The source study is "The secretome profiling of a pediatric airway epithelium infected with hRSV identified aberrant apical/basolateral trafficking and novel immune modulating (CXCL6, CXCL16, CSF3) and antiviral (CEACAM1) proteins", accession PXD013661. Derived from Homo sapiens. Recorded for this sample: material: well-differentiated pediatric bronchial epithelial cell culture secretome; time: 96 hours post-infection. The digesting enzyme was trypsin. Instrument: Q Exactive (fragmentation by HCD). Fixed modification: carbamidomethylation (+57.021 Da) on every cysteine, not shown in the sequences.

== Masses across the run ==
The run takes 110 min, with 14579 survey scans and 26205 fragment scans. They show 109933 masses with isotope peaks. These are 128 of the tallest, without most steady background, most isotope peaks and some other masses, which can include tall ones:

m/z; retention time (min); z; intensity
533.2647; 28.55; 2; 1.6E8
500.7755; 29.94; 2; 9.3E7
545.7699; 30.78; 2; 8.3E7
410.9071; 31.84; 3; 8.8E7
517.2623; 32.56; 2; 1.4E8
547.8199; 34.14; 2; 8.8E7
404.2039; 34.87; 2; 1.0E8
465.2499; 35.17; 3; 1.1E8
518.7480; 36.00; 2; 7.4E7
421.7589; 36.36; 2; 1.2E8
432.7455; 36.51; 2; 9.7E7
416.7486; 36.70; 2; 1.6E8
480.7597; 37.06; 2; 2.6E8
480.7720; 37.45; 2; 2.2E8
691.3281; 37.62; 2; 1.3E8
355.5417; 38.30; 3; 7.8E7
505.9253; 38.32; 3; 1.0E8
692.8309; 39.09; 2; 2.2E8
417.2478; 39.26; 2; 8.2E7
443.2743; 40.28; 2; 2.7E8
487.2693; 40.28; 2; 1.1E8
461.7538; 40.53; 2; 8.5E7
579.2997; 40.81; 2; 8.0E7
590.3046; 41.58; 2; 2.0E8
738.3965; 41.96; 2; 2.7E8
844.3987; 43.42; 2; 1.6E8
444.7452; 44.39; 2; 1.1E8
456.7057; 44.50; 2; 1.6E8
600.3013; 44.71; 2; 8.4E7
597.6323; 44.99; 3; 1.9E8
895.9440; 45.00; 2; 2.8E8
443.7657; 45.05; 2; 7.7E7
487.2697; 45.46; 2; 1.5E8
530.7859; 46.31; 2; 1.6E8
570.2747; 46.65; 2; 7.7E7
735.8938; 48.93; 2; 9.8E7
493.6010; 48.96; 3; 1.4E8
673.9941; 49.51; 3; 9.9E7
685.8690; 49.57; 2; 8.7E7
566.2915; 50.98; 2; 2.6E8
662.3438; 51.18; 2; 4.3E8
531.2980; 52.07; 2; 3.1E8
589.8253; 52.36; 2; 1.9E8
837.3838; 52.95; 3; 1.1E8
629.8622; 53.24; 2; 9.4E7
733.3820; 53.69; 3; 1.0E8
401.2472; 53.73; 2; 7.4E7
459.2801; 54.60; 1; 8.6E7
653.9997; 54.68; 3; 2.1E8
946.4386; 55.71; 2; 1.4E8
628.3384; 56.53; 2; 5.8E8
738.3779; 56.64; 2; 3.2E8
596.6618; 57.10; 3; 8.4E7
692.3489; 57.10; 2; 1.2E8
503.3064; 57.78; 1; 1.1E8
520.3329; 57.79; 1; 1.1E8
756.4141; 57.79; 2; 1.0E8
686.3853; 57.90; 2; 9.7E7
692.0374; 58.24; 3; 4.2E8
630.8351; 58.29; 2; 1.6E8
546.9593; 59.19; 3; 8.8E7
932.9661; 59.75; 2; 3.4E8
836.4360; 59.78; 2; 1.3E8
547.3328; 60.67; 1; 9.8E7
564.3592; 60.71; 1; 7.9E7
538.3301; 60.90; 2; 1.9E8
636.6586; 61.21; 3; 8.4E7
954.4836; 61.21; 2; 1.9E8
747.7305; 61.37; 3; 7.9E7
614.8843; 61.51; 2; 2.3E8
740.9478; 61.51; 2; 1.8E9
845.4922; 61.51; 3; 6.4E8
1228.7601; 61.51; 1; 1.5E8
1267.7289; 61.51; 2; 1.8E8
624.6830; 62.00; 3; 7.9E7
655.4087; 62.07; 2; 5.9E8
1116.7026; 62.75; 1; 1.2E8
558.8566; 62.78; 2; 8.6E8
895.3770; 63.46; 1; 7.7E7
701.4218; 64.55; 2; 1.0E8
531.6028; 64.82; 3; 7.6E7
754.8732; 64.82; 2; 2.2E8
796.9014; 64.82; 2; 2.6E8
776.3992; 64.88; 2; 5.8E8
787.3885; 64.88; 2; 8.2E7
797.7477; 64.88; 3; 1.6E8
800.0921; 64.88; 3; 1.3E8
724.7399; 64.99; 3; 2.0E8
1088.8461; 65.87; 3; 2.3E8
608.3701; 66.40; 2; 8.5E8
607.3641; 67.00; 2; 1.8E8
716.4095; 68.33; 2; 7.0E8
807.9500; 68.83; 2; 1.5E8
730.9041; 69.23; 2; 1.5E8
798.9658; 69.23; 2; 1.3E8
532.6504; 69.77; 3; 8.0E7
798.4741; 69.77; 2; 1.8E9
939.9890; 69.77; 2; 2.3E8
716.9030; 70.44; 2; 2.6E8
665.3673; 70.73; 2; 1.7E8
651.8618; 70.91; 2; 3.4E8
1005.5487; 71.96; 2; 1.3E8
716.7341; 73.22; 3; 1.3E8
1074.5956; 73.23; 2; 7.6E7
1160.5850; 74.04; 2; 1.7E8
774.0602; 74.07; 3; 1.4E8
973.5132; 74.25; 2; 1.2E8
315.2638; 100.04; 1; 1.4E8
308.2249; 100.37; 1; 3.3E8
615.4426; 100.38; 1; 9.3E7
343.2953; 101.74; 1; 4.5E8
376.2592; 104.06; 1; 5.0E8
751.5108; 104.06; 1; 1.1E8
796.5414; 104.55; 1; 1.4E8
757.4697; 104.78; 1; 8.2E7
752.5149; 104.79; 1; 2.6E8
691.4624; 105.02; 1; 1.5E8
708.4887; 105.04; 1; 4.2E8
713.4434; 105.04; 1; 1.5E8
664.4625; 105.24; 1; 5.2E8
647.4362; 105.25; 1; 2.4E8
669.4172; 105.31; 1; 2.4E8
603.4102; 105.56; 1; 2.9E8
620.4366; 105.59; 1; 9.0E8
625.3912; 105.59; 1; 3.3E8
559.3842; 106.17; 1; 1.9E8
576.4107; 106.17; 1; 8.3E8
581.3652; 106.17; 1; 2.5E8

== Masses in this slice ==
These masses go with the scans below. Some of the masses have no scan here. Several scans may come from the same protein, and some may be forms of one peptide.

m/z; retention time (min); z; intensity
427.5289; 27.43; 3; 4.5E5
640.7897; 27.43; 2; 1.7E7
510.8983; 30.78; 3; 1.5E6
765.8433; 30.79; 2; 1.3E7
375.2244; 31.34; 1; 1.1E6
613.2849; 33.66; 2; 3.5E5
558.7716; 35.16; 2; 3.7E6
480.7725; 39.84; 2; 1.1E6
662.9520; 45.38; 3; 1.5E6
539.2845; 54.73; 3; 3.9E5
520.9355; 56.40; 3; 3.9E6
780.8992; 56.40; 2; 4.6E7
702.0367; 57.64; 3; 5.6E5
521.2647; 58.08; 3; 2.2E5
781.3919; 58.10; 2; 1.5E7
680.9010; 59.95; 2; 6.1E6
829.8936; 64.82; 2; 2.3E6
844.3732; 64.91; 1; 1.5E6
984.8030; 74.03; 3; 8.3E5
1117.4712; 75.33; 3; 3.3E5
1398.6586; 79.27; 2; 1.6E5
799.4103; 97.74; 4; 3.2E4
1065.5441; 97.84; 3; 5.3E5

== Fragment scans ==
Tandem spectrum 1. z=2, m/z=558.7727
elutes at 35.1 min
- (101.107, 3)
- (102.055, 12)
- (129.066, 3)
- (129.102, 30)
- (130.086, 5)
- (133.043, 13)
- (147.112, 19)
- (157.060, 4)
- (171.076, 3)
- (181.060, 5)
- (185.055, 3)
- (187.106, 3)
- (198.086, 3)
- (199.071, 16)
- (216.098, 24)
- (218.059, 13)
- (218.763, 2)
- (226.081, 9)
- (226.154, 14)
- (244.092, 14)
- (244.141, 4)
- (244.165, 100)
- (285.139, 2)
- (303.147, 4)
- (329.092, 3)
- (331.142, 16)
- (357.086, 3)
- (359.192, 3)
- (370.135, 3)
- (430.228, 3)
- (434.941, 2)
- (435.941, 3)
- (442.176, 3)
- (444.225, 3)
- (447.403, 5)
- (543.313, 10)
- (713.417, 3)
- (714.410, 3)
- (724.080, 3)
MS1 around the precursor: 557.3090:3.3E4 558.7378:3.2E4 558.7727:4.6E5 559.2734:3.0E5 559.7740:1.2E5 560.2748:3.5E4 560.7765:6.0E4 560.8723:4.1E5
Interpretation: NECGILADPK (secure)
Ions assigned:
244.17 y2
129.10 y1-H2O
216.10 a2
147.11 y1
331.14 internal CGI
244.09 b2
226.15 y2-H2O
133.04 C(cam) immonium
218.06 internal CG
102.06 E immonium
543.31 y5
226.08 b2-H2O
130.09 y1-NH3
430.23 y4
359.19 y3
101.11 K immonium
444.23 internal CGIL
713.42 y7

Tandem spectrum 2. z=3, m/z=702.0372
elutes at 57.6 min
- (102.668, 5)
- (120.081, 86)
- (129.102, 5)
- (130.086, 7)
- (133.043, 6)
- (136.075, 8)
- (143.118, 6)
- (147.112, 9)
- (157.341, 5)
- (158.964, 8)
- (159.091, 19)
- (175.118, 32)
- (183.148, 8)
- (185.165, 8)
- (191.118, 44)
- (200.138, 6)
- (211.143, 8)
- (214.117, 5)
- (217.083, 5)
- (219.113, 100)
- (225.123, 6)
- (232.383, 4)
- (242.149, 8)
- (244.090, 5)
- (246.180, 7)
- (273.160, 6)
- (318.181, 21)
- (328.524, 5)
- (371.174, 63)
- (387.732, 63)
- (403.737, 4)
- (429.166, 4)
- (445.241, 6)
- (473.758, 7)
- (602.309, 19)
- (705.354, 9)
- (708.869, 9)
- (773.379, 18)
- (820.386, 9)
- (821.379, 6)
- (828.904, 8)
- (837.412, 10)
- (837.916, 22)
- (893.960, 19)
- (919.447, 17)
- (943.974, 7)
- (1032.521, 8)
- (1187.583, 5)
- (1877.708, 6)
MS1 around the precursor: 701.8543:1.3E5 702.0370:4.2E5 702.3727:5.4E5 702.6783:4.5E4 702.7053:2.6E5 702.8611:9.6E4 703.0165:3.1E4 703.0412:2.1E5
Interpretation: FAVLQENVAWGN[Deamidated]GRVSVTR (secure)
Ions assigned:
219.11 b2
120.08 F immonium
387.73 y7(2+)
191.12 a2
175.12 y1
318.18 b3
602.31 y11(2+)
159.09 W immonium
893.96 y16(2+)
773.38 y14(2+)
837.41 y15(2+)
708.87 y13(2+)
828.90 y15-NH3(2+)
242.15 internal LQ
473.76 y9(2+)
445.24 y8(2+)
244.09 internal EN
214.12 internal NV

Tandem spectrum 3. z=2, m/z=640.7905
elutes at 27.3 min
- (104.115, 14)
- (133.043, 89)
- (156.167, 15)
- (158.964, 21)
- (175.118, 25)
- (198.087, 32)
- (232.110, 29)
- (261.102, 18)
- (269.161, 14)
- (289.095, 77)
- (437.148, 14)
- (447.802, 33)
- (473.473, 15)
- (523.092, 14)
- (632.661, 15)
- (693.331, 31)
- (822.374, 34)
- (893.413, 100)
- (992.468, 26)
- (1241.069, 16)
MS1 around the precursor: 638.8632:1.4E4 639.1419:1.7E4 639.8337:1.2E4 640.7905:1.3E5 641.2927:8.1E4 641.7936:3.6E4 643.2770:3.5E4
Interpretation: AGCVAESTAVCR (probable)
Ions assigned:
893.41 y8
133.04 C(cam) immonium
289.10 b3
822.37 y7
693.33 y6
175.12 y1
261.10 a3

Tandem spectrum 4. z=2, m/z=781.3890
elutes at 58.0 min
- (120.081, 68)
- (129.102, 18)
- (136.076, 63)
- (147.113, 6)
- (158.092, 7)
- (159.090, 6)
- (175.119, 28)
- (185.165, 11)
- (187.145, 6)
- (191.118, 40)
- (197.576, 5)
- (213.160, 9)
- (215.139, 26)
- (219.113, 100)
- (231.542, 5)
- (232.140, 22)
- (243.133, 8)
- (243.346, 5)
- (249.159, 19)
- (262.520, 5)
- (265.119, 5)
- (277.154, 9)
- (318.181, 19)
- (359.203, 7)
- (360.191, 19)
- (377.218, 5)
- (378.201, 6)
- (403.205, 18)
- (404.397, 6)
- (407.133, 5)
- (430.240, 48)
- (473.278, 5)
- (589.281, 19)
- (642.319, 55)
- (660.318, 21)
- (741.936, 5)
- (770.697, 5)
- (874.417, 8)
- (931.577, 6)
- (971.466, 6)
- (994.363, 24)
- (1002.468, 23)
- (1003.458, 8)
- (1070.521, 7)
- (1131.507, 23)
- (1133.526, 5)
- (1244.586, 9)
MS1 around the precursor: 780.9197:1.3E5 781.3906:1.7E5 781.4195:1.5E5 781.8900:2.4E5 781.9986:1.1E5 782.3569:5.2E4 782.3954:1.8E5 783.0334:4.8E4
Against scan 2, the neutral mass is about 542.33 Da lighter. Recurring here: that scan's b2, b3 and y1.
Interpretation: FAVLQEN[Deamidated]VAWGNGR (probable)
Ions assigned:
219.11 b2
120.08 F immonium
191.12 a2
175.12 y1
1131.51 y10
232.14 y2
660.32 y6
589.28 y5
318.18 b3
403.21 y4
185.17 internal VL-CO
1244.59 y11
213.16 internal VL
1003.46 y9
874.42 y8
158.09 y1-NH3
159.09 W immonium

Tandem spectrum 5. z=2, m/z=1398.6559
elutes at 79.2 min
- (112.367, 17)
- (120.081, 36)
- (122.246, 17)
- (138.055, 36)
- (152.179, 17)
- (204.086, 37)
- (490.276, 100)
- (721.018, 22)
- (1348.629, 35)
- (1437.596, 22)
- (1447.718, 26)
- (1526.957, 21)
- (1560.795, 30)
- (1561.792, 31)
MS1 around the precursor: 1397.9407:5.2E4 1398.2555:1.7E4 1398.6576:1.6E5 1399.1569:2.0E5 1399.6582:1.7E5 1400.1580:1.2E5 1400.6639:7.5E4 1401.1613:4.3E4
Interpretation: FDFMGTCTYLLVGSCGQNAALPAFR (uncertain)
Ions assigned:
490.28 y4
120.08 F immonium
1348.63 y13
1561.79 y15 isotope
1560.80 y15
1447.72 y14

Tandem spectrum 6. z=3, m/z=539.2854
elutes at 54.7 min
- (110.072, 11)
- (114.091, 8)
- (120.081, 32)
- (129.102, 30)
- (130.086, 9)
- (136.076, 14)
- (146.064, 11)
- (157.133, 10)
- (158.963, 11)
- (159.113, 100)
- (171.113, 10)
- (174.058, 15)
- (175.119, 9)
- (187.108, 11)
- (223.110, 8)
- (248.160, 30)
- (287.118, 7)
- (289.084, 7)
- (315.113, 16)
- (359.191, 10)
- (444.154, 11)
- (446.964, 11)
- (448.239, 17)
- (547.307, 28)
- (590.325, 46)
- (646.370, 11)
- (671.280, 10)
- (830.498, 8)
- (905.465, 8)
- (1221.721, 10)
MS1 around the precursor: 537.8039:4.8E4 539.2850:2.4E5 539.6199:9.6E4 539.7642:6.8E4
Interpretation: SVPGCEGVALVVAQ[Deamidated]TK (probable)
Ions assigned:
159.11 a2
129.10 y1-H2O
248.16 y2
547.31 y5
448.24 y4
315.11 internal PGC
187.11 b2
646.37 y6
444.15 internal PGCE
359.19 y3-H2O
171.11 internal VA
130.09 y1-NH3
830.50 y8

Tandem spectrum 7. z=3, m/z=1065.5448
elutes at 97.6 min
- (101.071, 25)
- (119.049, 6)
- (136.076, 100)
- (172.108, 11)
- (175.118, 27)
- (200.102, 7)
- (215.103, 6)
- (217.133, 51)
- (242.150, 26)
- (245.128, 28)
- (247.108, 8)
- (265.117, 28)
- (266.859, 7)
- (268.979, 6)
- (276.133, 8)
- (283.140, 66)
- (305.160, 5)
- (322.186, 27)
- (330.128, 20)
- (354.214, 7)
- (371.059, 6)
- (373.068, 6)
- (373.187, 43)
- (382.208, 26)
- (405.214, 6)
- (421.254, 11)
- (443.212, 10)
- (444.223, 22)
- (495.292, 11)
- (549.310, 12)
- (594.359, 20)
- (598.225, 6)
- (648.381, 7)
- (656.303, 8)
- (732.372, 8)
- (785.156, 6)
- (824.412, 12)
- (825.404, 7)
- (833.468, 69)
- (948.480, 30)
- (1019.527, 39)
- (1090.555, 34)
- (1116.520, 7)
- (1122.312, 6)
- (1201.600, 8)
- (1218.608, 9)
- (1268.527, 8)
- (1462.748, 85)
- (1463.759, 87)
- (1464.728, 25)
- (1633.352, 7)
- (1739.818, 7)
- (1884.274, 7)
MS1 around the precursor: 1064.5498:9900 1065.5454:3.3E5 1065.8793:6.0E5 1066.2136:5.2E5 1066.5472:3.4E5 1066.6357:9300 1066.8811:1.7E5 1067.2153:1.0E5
Interpretation: EYPGQVLVDDVLQYLPFQAADGQVQVFR (probable)
Ions assigned:
136.08 Y immonium
1463.76 y13 isotope
1462.75 y13
833.47 y7
283.14 internal PGQ
217.13 internal PF-CO
373.19 internal PFQ
1019.53 y9
1090.56 y10
948.48 y8
245.13 internal PF
265.12 a2
322.19 y2
175.12 y1
382.21 internal PGQV
242.15 internal LQ
101.07 Q immonium
444.22 internal PFQA
594.36 internal PGQVLV
330.13 internal VDD
549.31 y4
421.25 y3
495.29 internal PGQVL
172.11 internal QA-CO
443.21 internal LVDD
1218.61 y11
1201.60 y11-NH3
656.30 b6-H2O
276.13 internal FQ
200.10 internal QA
1116.52 b10
648.38 y5
405.21 internal LQY
215.10 internal VD
305.16 y2-NH3

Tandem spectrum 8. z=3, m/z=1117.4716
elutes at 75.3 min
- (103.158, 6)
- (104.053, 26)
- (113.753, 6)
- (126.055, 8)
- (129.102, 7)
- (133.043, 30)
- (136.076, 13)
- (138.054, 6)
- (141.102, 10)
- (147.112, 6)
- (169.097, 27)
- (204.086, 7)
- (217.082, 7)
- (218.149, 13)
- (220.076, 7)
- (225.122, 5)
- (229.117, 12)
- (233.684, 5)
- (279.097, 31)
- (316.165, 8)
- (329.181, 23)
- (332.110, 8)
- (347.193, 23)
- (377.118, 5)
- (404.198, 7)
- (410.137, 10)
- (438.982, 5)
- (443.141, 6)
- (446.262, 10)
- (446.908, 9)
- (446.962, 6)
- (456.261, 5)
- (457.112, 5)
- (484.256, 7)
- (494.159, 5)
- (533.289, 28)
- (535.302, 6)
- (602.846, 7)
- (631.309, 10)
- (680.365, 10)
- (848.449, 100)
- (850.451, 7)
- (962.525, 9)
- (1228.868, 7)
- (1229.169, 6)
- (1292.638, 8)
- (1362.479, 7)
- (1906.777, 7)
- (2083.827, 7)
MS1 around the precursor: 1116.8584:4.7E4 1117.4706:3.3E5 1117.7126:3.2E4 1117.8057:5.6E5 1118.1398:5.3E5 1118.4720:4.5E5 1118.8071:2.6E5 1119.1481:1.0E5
Interpretation: YDMMGTCSYTMVELCSEDDTLPAFSVEAK (probable)
Ions assigned:
848.45 y8
279.10 b2
133.04 C(cam) immonium
533.29 y5
169.10 internal PA
104.05 M immonium
347.19 y3
329.18 y3-H2O
136.08 Y immonium
218.15 y2
229.12 internal VE
680.37 y6
446.26 y4
141.10 internal PA-CO
410.14 b3
631.31 internal PAFSVE
316.17 internal PAF
1292.64 y12
332.11 internal SED
129.10 y1-H2O
217.08 internal SE
147.11 y1

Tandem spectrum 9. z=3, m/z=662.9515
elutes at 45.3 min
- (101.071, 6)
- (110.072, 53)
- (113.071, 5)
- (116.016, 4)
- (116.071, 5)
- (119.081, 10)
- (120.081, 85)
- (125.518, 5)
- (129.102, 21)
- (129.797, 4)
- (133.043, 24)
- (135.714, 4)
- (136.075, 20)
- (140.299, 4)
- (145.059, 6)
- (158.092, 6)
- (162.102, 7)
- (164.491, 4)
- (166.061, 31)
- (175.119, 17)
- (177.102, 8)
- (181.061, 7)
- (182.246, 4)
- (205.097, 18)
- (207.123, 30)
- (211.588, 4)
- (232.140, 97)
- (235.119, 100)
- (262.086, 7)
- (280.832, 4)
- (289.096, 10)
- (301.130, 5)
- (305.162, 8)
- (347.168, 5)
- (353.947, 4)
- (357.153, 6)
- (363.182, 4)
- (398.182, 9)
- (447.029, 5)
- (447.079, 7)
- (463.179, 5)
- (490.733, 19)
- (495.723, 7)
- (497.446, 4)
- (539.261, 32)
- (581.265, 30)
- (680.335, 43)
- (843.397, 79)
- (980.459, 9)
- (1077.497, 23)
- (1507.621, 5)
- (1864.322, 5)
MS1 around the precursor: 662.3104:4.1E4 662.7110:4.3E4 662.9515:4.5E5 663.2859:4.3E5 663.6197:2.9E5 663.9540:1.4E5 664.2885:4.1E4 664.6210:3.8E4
Interpretation: FGTCQGSGDPHYVSFDGR (secure)
Ions assigned:
235.12 internal PH
232.14 y2
120.08 F immonium
843.40 y7
110.07 H immonium
680.34 y6
539.26 y9(2+)
207.12 internal PH-CO
581.27 y5
133.04 C(cam) immonium
136.08 Y immonium
490.73 y8(2+)
205.10 b2
175.12 y1
289.10 internal CQ
398.18 internal PHY
980.46 y8
177.10 a2
262.09 internal TC
158.09 y1-NH3
101.07 Q immonium
145.06 internal GS
347.17 y3
301.13 internal HY

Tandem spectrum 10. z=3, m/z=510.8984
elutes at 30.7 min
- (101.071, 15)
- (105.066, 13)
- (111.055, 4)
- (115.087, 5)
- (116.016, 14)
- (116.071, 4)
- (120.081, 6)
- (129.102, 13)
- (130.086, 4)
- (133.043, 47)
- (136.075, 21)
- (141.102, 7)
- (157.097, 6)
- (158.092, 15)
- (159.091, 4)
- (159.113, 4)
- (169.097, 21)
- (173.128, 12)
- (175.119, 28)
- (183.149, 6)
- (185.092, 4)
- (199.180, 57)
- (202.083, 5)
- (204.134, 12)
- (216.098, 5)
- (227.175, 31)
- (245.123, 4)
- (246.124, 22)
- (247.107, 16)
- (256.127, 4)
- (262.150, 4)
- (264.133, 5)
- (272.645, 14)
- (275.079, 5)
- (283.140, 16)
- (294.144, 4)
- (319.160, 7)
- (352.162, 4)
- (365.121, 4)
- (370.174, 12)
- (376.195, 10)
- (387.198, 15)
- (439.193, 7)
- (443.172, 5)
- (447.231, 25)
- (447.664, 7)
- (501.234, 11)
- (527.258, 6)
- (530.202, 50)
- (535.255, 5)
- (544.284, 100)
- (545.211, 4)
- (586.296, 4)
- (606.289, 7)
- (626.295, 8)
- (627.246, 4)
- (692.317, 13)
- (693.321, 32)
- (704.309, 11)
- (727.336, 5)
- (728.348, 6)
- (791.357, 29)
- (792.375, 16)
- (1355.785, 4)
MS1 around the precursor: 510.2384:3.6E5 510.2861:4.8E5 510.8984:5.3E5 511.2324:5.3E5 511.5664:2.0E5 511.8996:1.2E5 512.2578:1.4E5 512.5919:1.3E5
Interpretation: SPANCPLSCPANSR (secure)
Ions assigned:
544.28 y5
530.20 b5
133.04 C(cam) immonium
791.36 y7
175.12 y1
447.23 y4
283.14 internal PAN
158.09 y1-NH3
272.65 y5(2+)
370.17 b4
704.31 y6
376.20 y3
626.30 internal PLSCPA
157.10 a2
527.26 y5-NH3
264.13 y5-NH3(2+)
443.17 internal PANC
185.09 b2
256.13 b3
262.15 y2
627.25 b6
245.12 y2-NH3
352.16 b4-H2O

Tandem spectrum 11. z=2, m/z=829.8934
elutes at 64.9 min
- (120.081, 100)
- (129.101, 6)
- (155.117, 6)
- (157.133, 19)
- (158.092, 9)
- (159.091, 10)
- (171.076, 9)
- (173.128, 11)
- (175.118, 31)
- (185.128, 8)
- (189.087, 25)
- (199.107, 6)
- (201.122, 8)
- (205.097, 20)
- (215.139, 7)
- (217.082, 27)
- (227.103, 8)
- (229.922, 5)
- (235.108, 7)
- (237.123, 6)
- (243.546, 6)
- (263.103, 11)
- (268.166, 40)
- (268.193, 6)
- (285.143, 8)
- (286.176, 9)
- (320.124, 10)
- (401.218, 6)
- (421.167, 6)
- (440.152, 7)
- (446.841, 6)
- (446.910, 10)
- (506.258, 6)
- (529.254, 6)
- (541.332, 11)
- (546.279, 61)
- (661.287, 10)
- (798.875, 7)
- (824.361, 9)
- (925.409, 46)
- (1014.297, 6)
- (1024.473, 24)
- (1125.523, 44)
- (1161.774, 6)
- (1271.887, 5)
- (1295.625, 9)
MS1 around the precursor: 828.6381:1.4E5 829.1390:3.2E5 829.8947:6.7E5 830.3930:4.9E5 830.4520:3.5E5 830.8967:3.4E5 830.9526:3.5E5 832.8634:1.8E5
Interpretation: TDFGLTVTYDWNAR (secure)
Ions assigned:
120.08 F immonium
546.28 y4
925.41 y7
1125.52 y9
175.12 y1
217.08 b2
189.09 a2
1024.47 y8
205.10 internal FG
173.13 internal TV-CO
263.10 internal DF
159.09 W immonium
320.12 internal DFG
1295.63 y11
158.09 y1-NH3
824.36 y6
201.12 internal TV
215.14 internal LT
421.17 b4
529.25 y4-NH3

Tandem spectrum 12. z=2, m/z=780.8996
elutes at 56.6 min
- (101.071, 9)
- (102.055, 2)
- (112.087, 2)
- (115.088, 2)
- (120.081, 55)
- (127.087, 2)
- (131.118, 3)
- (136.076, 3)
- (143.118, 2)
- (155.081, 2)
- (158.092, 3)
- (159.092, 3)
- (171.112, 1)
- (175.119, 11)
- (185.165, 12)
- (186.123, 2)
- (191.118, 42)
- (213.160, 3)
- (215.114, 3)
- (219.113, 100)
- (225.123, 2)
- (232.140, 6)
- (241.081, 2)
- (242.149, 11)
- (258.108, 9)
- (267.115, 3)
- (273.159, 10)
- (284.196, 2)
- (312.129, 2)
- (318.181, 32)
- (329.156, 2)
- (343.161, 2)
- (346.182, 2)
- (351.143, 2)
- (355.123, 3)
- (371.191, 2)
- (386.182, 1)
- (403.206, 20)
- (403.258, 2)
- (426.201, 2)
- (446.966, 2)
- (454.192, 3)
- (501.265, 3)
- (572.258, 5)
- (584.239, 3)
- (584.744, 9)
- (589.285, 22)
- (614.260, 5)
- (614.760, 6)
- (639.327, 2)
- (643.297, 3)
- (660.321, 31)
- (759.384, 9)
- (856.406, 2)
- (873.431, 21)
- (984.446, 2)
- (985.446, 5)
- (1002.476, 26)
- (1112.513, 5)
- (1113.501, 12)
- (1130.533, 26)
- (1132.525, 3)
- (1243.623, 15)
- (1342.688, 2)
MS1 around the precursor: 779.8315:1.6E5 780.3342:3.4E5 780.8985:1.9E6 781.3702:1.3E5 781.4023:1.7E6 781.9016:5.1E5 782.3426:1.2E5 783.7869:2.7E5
Relative to scan 4, this peptide measures about 0.98 Da lighter. Shared peaks include scan 4's b2, b3, y1, y2, y4, y5 and y6. Moved by the same mass: that scan's y8 to 873.43, y9 to 1002.48, y10 to 1130.53, y11 to 1243.62.
Interpretation: FAVLQENVAWGNGR (secure)
Ions assigned:
219.11 b2
120.08 F immonium
191.12 a2
318.18 b3
660.32 y6
1002.48 y9
1130.53 y10
589.29 y5
873.43 y8
403.21 y4
1243.62 y11
185.17 internal VL-CO
1113.50 y10-NH3
175.12 y1
242.15 internal LQ
101.07 Q immonium
759.38 y7
258.11 internal QE
232.14 y2
985.45 y9-NH3
1112.51 y10-H2O
572.26 y5-NH3
158.09 y1-NH3
215.11 y2-NH3
213.16 internal VL
643.30 y6-NH3
159.09 W immonium
329.16 y3-NH3
112.09 R-NH3 immonium
343.16 internal ENV
371.19 internal LQE
102.06 E immonium
143.12 internal AV-CO
856.41 y8-NH3
1342.69 y12
346.18 y3
284.20 internal AVL
386.18 y4-NH3
171.11 internal AV

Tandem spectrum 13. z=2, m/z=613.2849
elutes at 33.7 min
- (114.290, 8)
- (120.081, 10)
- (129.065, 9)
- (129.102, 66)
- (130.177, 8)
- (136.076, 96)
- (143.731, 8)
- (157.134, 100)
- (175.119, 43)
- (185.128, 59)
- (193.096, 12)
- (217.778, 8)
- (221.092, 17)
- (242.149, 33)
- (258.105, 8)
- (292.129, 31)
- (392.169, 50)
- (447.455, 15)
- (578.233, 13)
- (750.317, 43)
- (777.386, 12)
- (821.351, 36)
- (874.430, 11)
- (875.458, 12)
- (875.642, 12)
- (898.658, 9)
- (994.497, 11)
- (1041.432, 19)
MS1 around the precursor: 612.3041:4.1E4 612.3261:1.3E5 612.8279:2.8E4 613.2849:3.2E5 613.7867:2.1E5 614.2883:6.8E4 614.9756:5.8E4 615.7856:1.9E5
Interpretation: AIGYATAADCGR (secure)
Ions assigned:
157.13 a2
136.08 Y immonium
185.13 b2
392.17 y3
175.12 y1
750.32 y7
821.35 y8
242.15 b3
292.13 internal GYA
1041.43 y10
221.09 internal GY
578.23 y5
193.10 internal GY-CO
258.11 internal AAD

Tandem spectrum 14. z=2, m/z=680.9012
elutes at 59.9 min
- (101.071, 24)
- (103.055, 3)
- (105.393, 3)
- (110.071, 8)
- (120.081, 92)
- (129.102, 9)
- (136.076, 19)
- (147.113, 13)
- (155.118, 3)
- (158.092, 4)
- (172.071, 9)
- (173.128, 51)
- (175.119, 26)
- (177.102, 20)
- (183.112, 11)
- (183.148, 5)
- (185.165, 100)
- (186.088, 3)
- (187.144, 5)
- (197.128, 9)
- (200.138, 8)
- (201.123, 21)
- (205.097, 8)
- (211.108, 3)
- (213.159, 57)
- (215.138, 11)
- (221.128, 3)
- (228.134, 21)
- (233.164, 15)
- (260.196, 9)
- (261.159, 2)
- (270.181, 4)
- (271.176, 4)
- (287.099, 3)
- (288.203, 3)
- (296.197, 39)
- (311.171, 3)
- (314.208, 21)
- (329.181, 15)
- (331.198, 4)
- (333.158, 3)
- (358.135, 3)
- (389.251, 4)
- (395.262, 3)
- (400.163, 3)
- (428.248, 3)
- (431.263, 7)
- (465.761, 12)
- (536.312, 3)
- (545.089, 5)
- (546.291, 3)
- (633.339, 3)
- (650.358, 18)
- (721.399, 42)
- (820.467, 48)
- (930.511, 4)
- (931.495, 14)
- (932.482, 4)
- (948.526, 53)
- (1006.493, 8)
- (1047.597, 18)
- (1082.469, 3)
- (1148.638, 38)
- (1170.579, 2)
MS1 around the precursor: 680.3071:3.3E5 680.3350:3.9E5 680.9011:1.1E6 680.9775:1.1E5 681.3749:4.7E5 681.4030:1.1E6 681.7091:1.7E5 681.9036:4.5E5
Interpretation: VITVQVANFTLR (secure)
Ions assigned:
185.17 a2
120.08 F immonium
213.16 b2
948.53 y8
173.13 internal TV-CO
820.47 y7
721.40 y6
296.20 b3-H2O
1148.64 y10
175.12 y1
101.07 Q immonium
228.13 internal VQ
314.21 b3
201.12 internal TV
1047.60 y9
650.36 y5
329.18 internal TVQ
931.50 y8-NH3
465.76 y8-H2O(2+)
215.14 internal IT
183.11 internal TV-H2O
197.13 internal IT-H2O
200.14 internal VQ-CO
187.14 internal IT-CO
389.25 y3
271.18 y2-NH3
158.09 y1-NH3
930.51 y8-H2O
288.20 y2
395.26 b4-H2O
186.09 internal AN
633.34 y5-NH3
428.25 internal TVQV
333.16 internal ANF
311.17 internal TVQ-H2O

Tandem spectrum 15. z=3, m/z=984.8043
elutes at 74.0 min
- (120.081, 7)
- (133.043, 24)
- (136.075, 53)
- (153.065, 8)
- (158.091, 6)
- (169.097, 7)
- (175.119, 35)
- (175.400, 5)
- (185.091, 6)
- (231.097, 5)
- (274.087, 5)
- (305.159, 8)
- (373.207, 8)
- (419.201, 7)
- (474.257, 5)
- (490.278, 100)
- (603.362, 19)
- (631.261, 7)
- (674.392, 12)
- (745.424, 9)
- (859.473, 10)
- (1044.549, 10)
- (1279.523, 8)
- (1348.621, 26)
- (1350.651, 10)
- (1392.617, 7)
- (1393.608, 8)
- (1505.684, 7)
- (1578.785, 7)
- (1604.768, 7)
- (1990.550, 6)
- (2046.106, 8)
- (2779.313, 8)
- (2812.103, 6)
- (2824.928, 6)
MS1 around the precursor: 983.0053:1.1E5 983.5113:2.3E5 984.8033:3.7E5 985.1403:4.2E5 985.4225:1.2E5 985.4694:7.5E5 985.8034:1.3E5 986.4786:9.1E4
Interpretation: RFDFMGTCTYLLVGSCGQNAALPAFR (probable)
Ions assigned:
490.28 y4
136.08 Y immonium
175.12 y1
1348.62 y13
133.04 C(cam) immonium
603.36 y5
674.39 y6
1044.55 y10
859.47 y8
745.42 y7
305.16 y2-NH3
2779.31 y25-NH3
1279.52 b10
1604.77 b13
1505.68 b12
631.26 b10-H2O(2+)
419.20 b3
1392.62 b11
120.08 F immonium
169.10 internal PA
158.09 y1-NH3

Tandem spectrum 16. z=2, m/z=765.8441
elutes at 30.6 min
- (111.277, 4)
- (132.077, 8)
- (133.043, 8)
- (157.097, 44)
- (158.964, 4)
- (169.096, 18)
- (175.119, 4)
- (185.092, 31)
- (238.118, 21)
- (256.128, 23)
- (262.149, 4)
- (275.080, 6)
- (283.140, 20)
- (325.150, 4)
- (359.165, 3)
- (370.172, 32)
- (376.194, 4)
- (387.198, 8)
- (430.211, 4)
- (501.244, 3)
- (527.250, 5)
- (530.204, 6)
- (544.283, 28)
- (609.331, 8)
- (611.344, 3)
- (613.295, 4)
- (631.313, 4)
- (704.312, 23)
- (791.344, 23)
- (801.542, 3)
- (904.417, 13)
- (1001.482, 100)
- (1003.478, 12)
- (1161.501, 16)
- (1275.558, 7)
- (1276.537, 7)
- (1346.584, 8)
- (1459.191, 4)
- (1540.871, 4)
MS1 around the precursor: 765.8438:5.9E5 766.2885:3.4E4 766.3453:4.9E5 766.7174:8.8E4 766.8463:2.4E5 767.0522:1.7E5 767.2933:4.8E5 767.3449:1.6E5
Same neutral mass as scan 10, in a different charge state and at about the same time. Shared peaks include that scan's b4, b5, y1, y2, y3, y5, y6 and y7.
Interpretation: SPANCPLSCPANSR (secure)
Ions assigned:
1001.48 y9
157.10 a2
370.17 b4
185.09 b2
544.28 y5
791.34 y7
256.13 b3
704.31 y6
238.12 b3-H2O
283.14 internal PAN
169.10 internal PA
1161.50 y10
904.42 y8
133.04 C(cam) immonium
1346.58 y12
1275.56 y11
530.20 b5
275.08 internal NC
527.25 y5-NH3
376.19 y3
262.15 y2
175.12 y1
359.17 y3-NH3
501.24 y9(2+)

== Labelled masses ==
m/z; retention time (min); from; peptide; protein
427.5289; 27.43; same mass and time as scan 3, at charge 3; AGCVAESTAVCR; FCGBP
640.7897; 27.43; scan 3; AGCVAESTAVCR; FCGBP
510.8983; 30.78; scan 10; SPANCPLSCPANSR; FCGBP
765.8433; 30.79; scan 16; SPANCPLSCPANSR; FCGBP
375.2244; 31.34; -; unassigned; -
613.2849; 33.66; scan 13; AIGYATAADCGR; FCGBP
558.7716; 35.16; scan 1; NECGILADPK; FCGBP
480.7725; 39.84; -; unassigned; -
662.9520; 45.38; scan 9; FGTCQGSGDPHYVSFDGR; FCGBP
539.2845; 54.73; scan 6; SVPGCEGVALVVAQ[Deamidated]TK; FCGBP
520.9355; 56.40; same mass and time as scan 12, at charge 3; FAVLQENVAWGNGR; FCGBP
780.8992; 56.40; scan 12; FAVLQENVAWGNGR; FCGBP
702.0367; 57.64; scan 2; FAVLQENVAWGN[Deamidated]GRVSVTR; FCGBP
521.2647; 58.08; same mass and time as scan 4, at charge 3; FAVLQEN[Deamidated]VAWGNGR; FCGBP
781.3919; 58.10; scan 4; FAVLQEN[Deamidated]VAWGNGR; FCGBP
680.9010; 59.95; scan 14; VITVQVANFTLR; FCGBP
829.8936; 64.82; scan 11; TDFGLTVTYDWNAR; FCGBP
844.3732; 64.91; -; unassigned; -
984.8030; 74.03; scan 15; RFDFMGTCTYLLVGSCGQNAALPAFR; FCGBP
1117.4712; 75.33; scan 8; YDMMGTCSYTMVELCSEDDTLPAFSVEAK; FCGBP
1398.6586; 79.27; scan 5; FDFMGTCTYLLVGSCGQNAALPAFR (uncertain); FCGBP, if the peptide is right
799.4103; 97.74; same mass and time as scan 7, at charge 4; EYPGQVLVDDVLQYLPFQAADGQVQVFR; FCGBP
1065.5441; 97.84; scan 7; EYPGQVLVDDVLQYLPFQAADGQVQVFR; FCGBP

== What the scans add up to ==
- Scans 1, 2, 3, 4, 6, 7, 8, 9, 10, 11, 12, 13, 14, 15 and 16: 13 peptides of IgGFc-binding protein (FCGBP, Q9Y6R7). These scans cover residues 350-365, 423-434, 462-473, 488-516, 737-750, 861-904, 937-964, 973-986, 1063-1072 and 1291-1321 of its 5405 residues. Scan 5 may belong here too.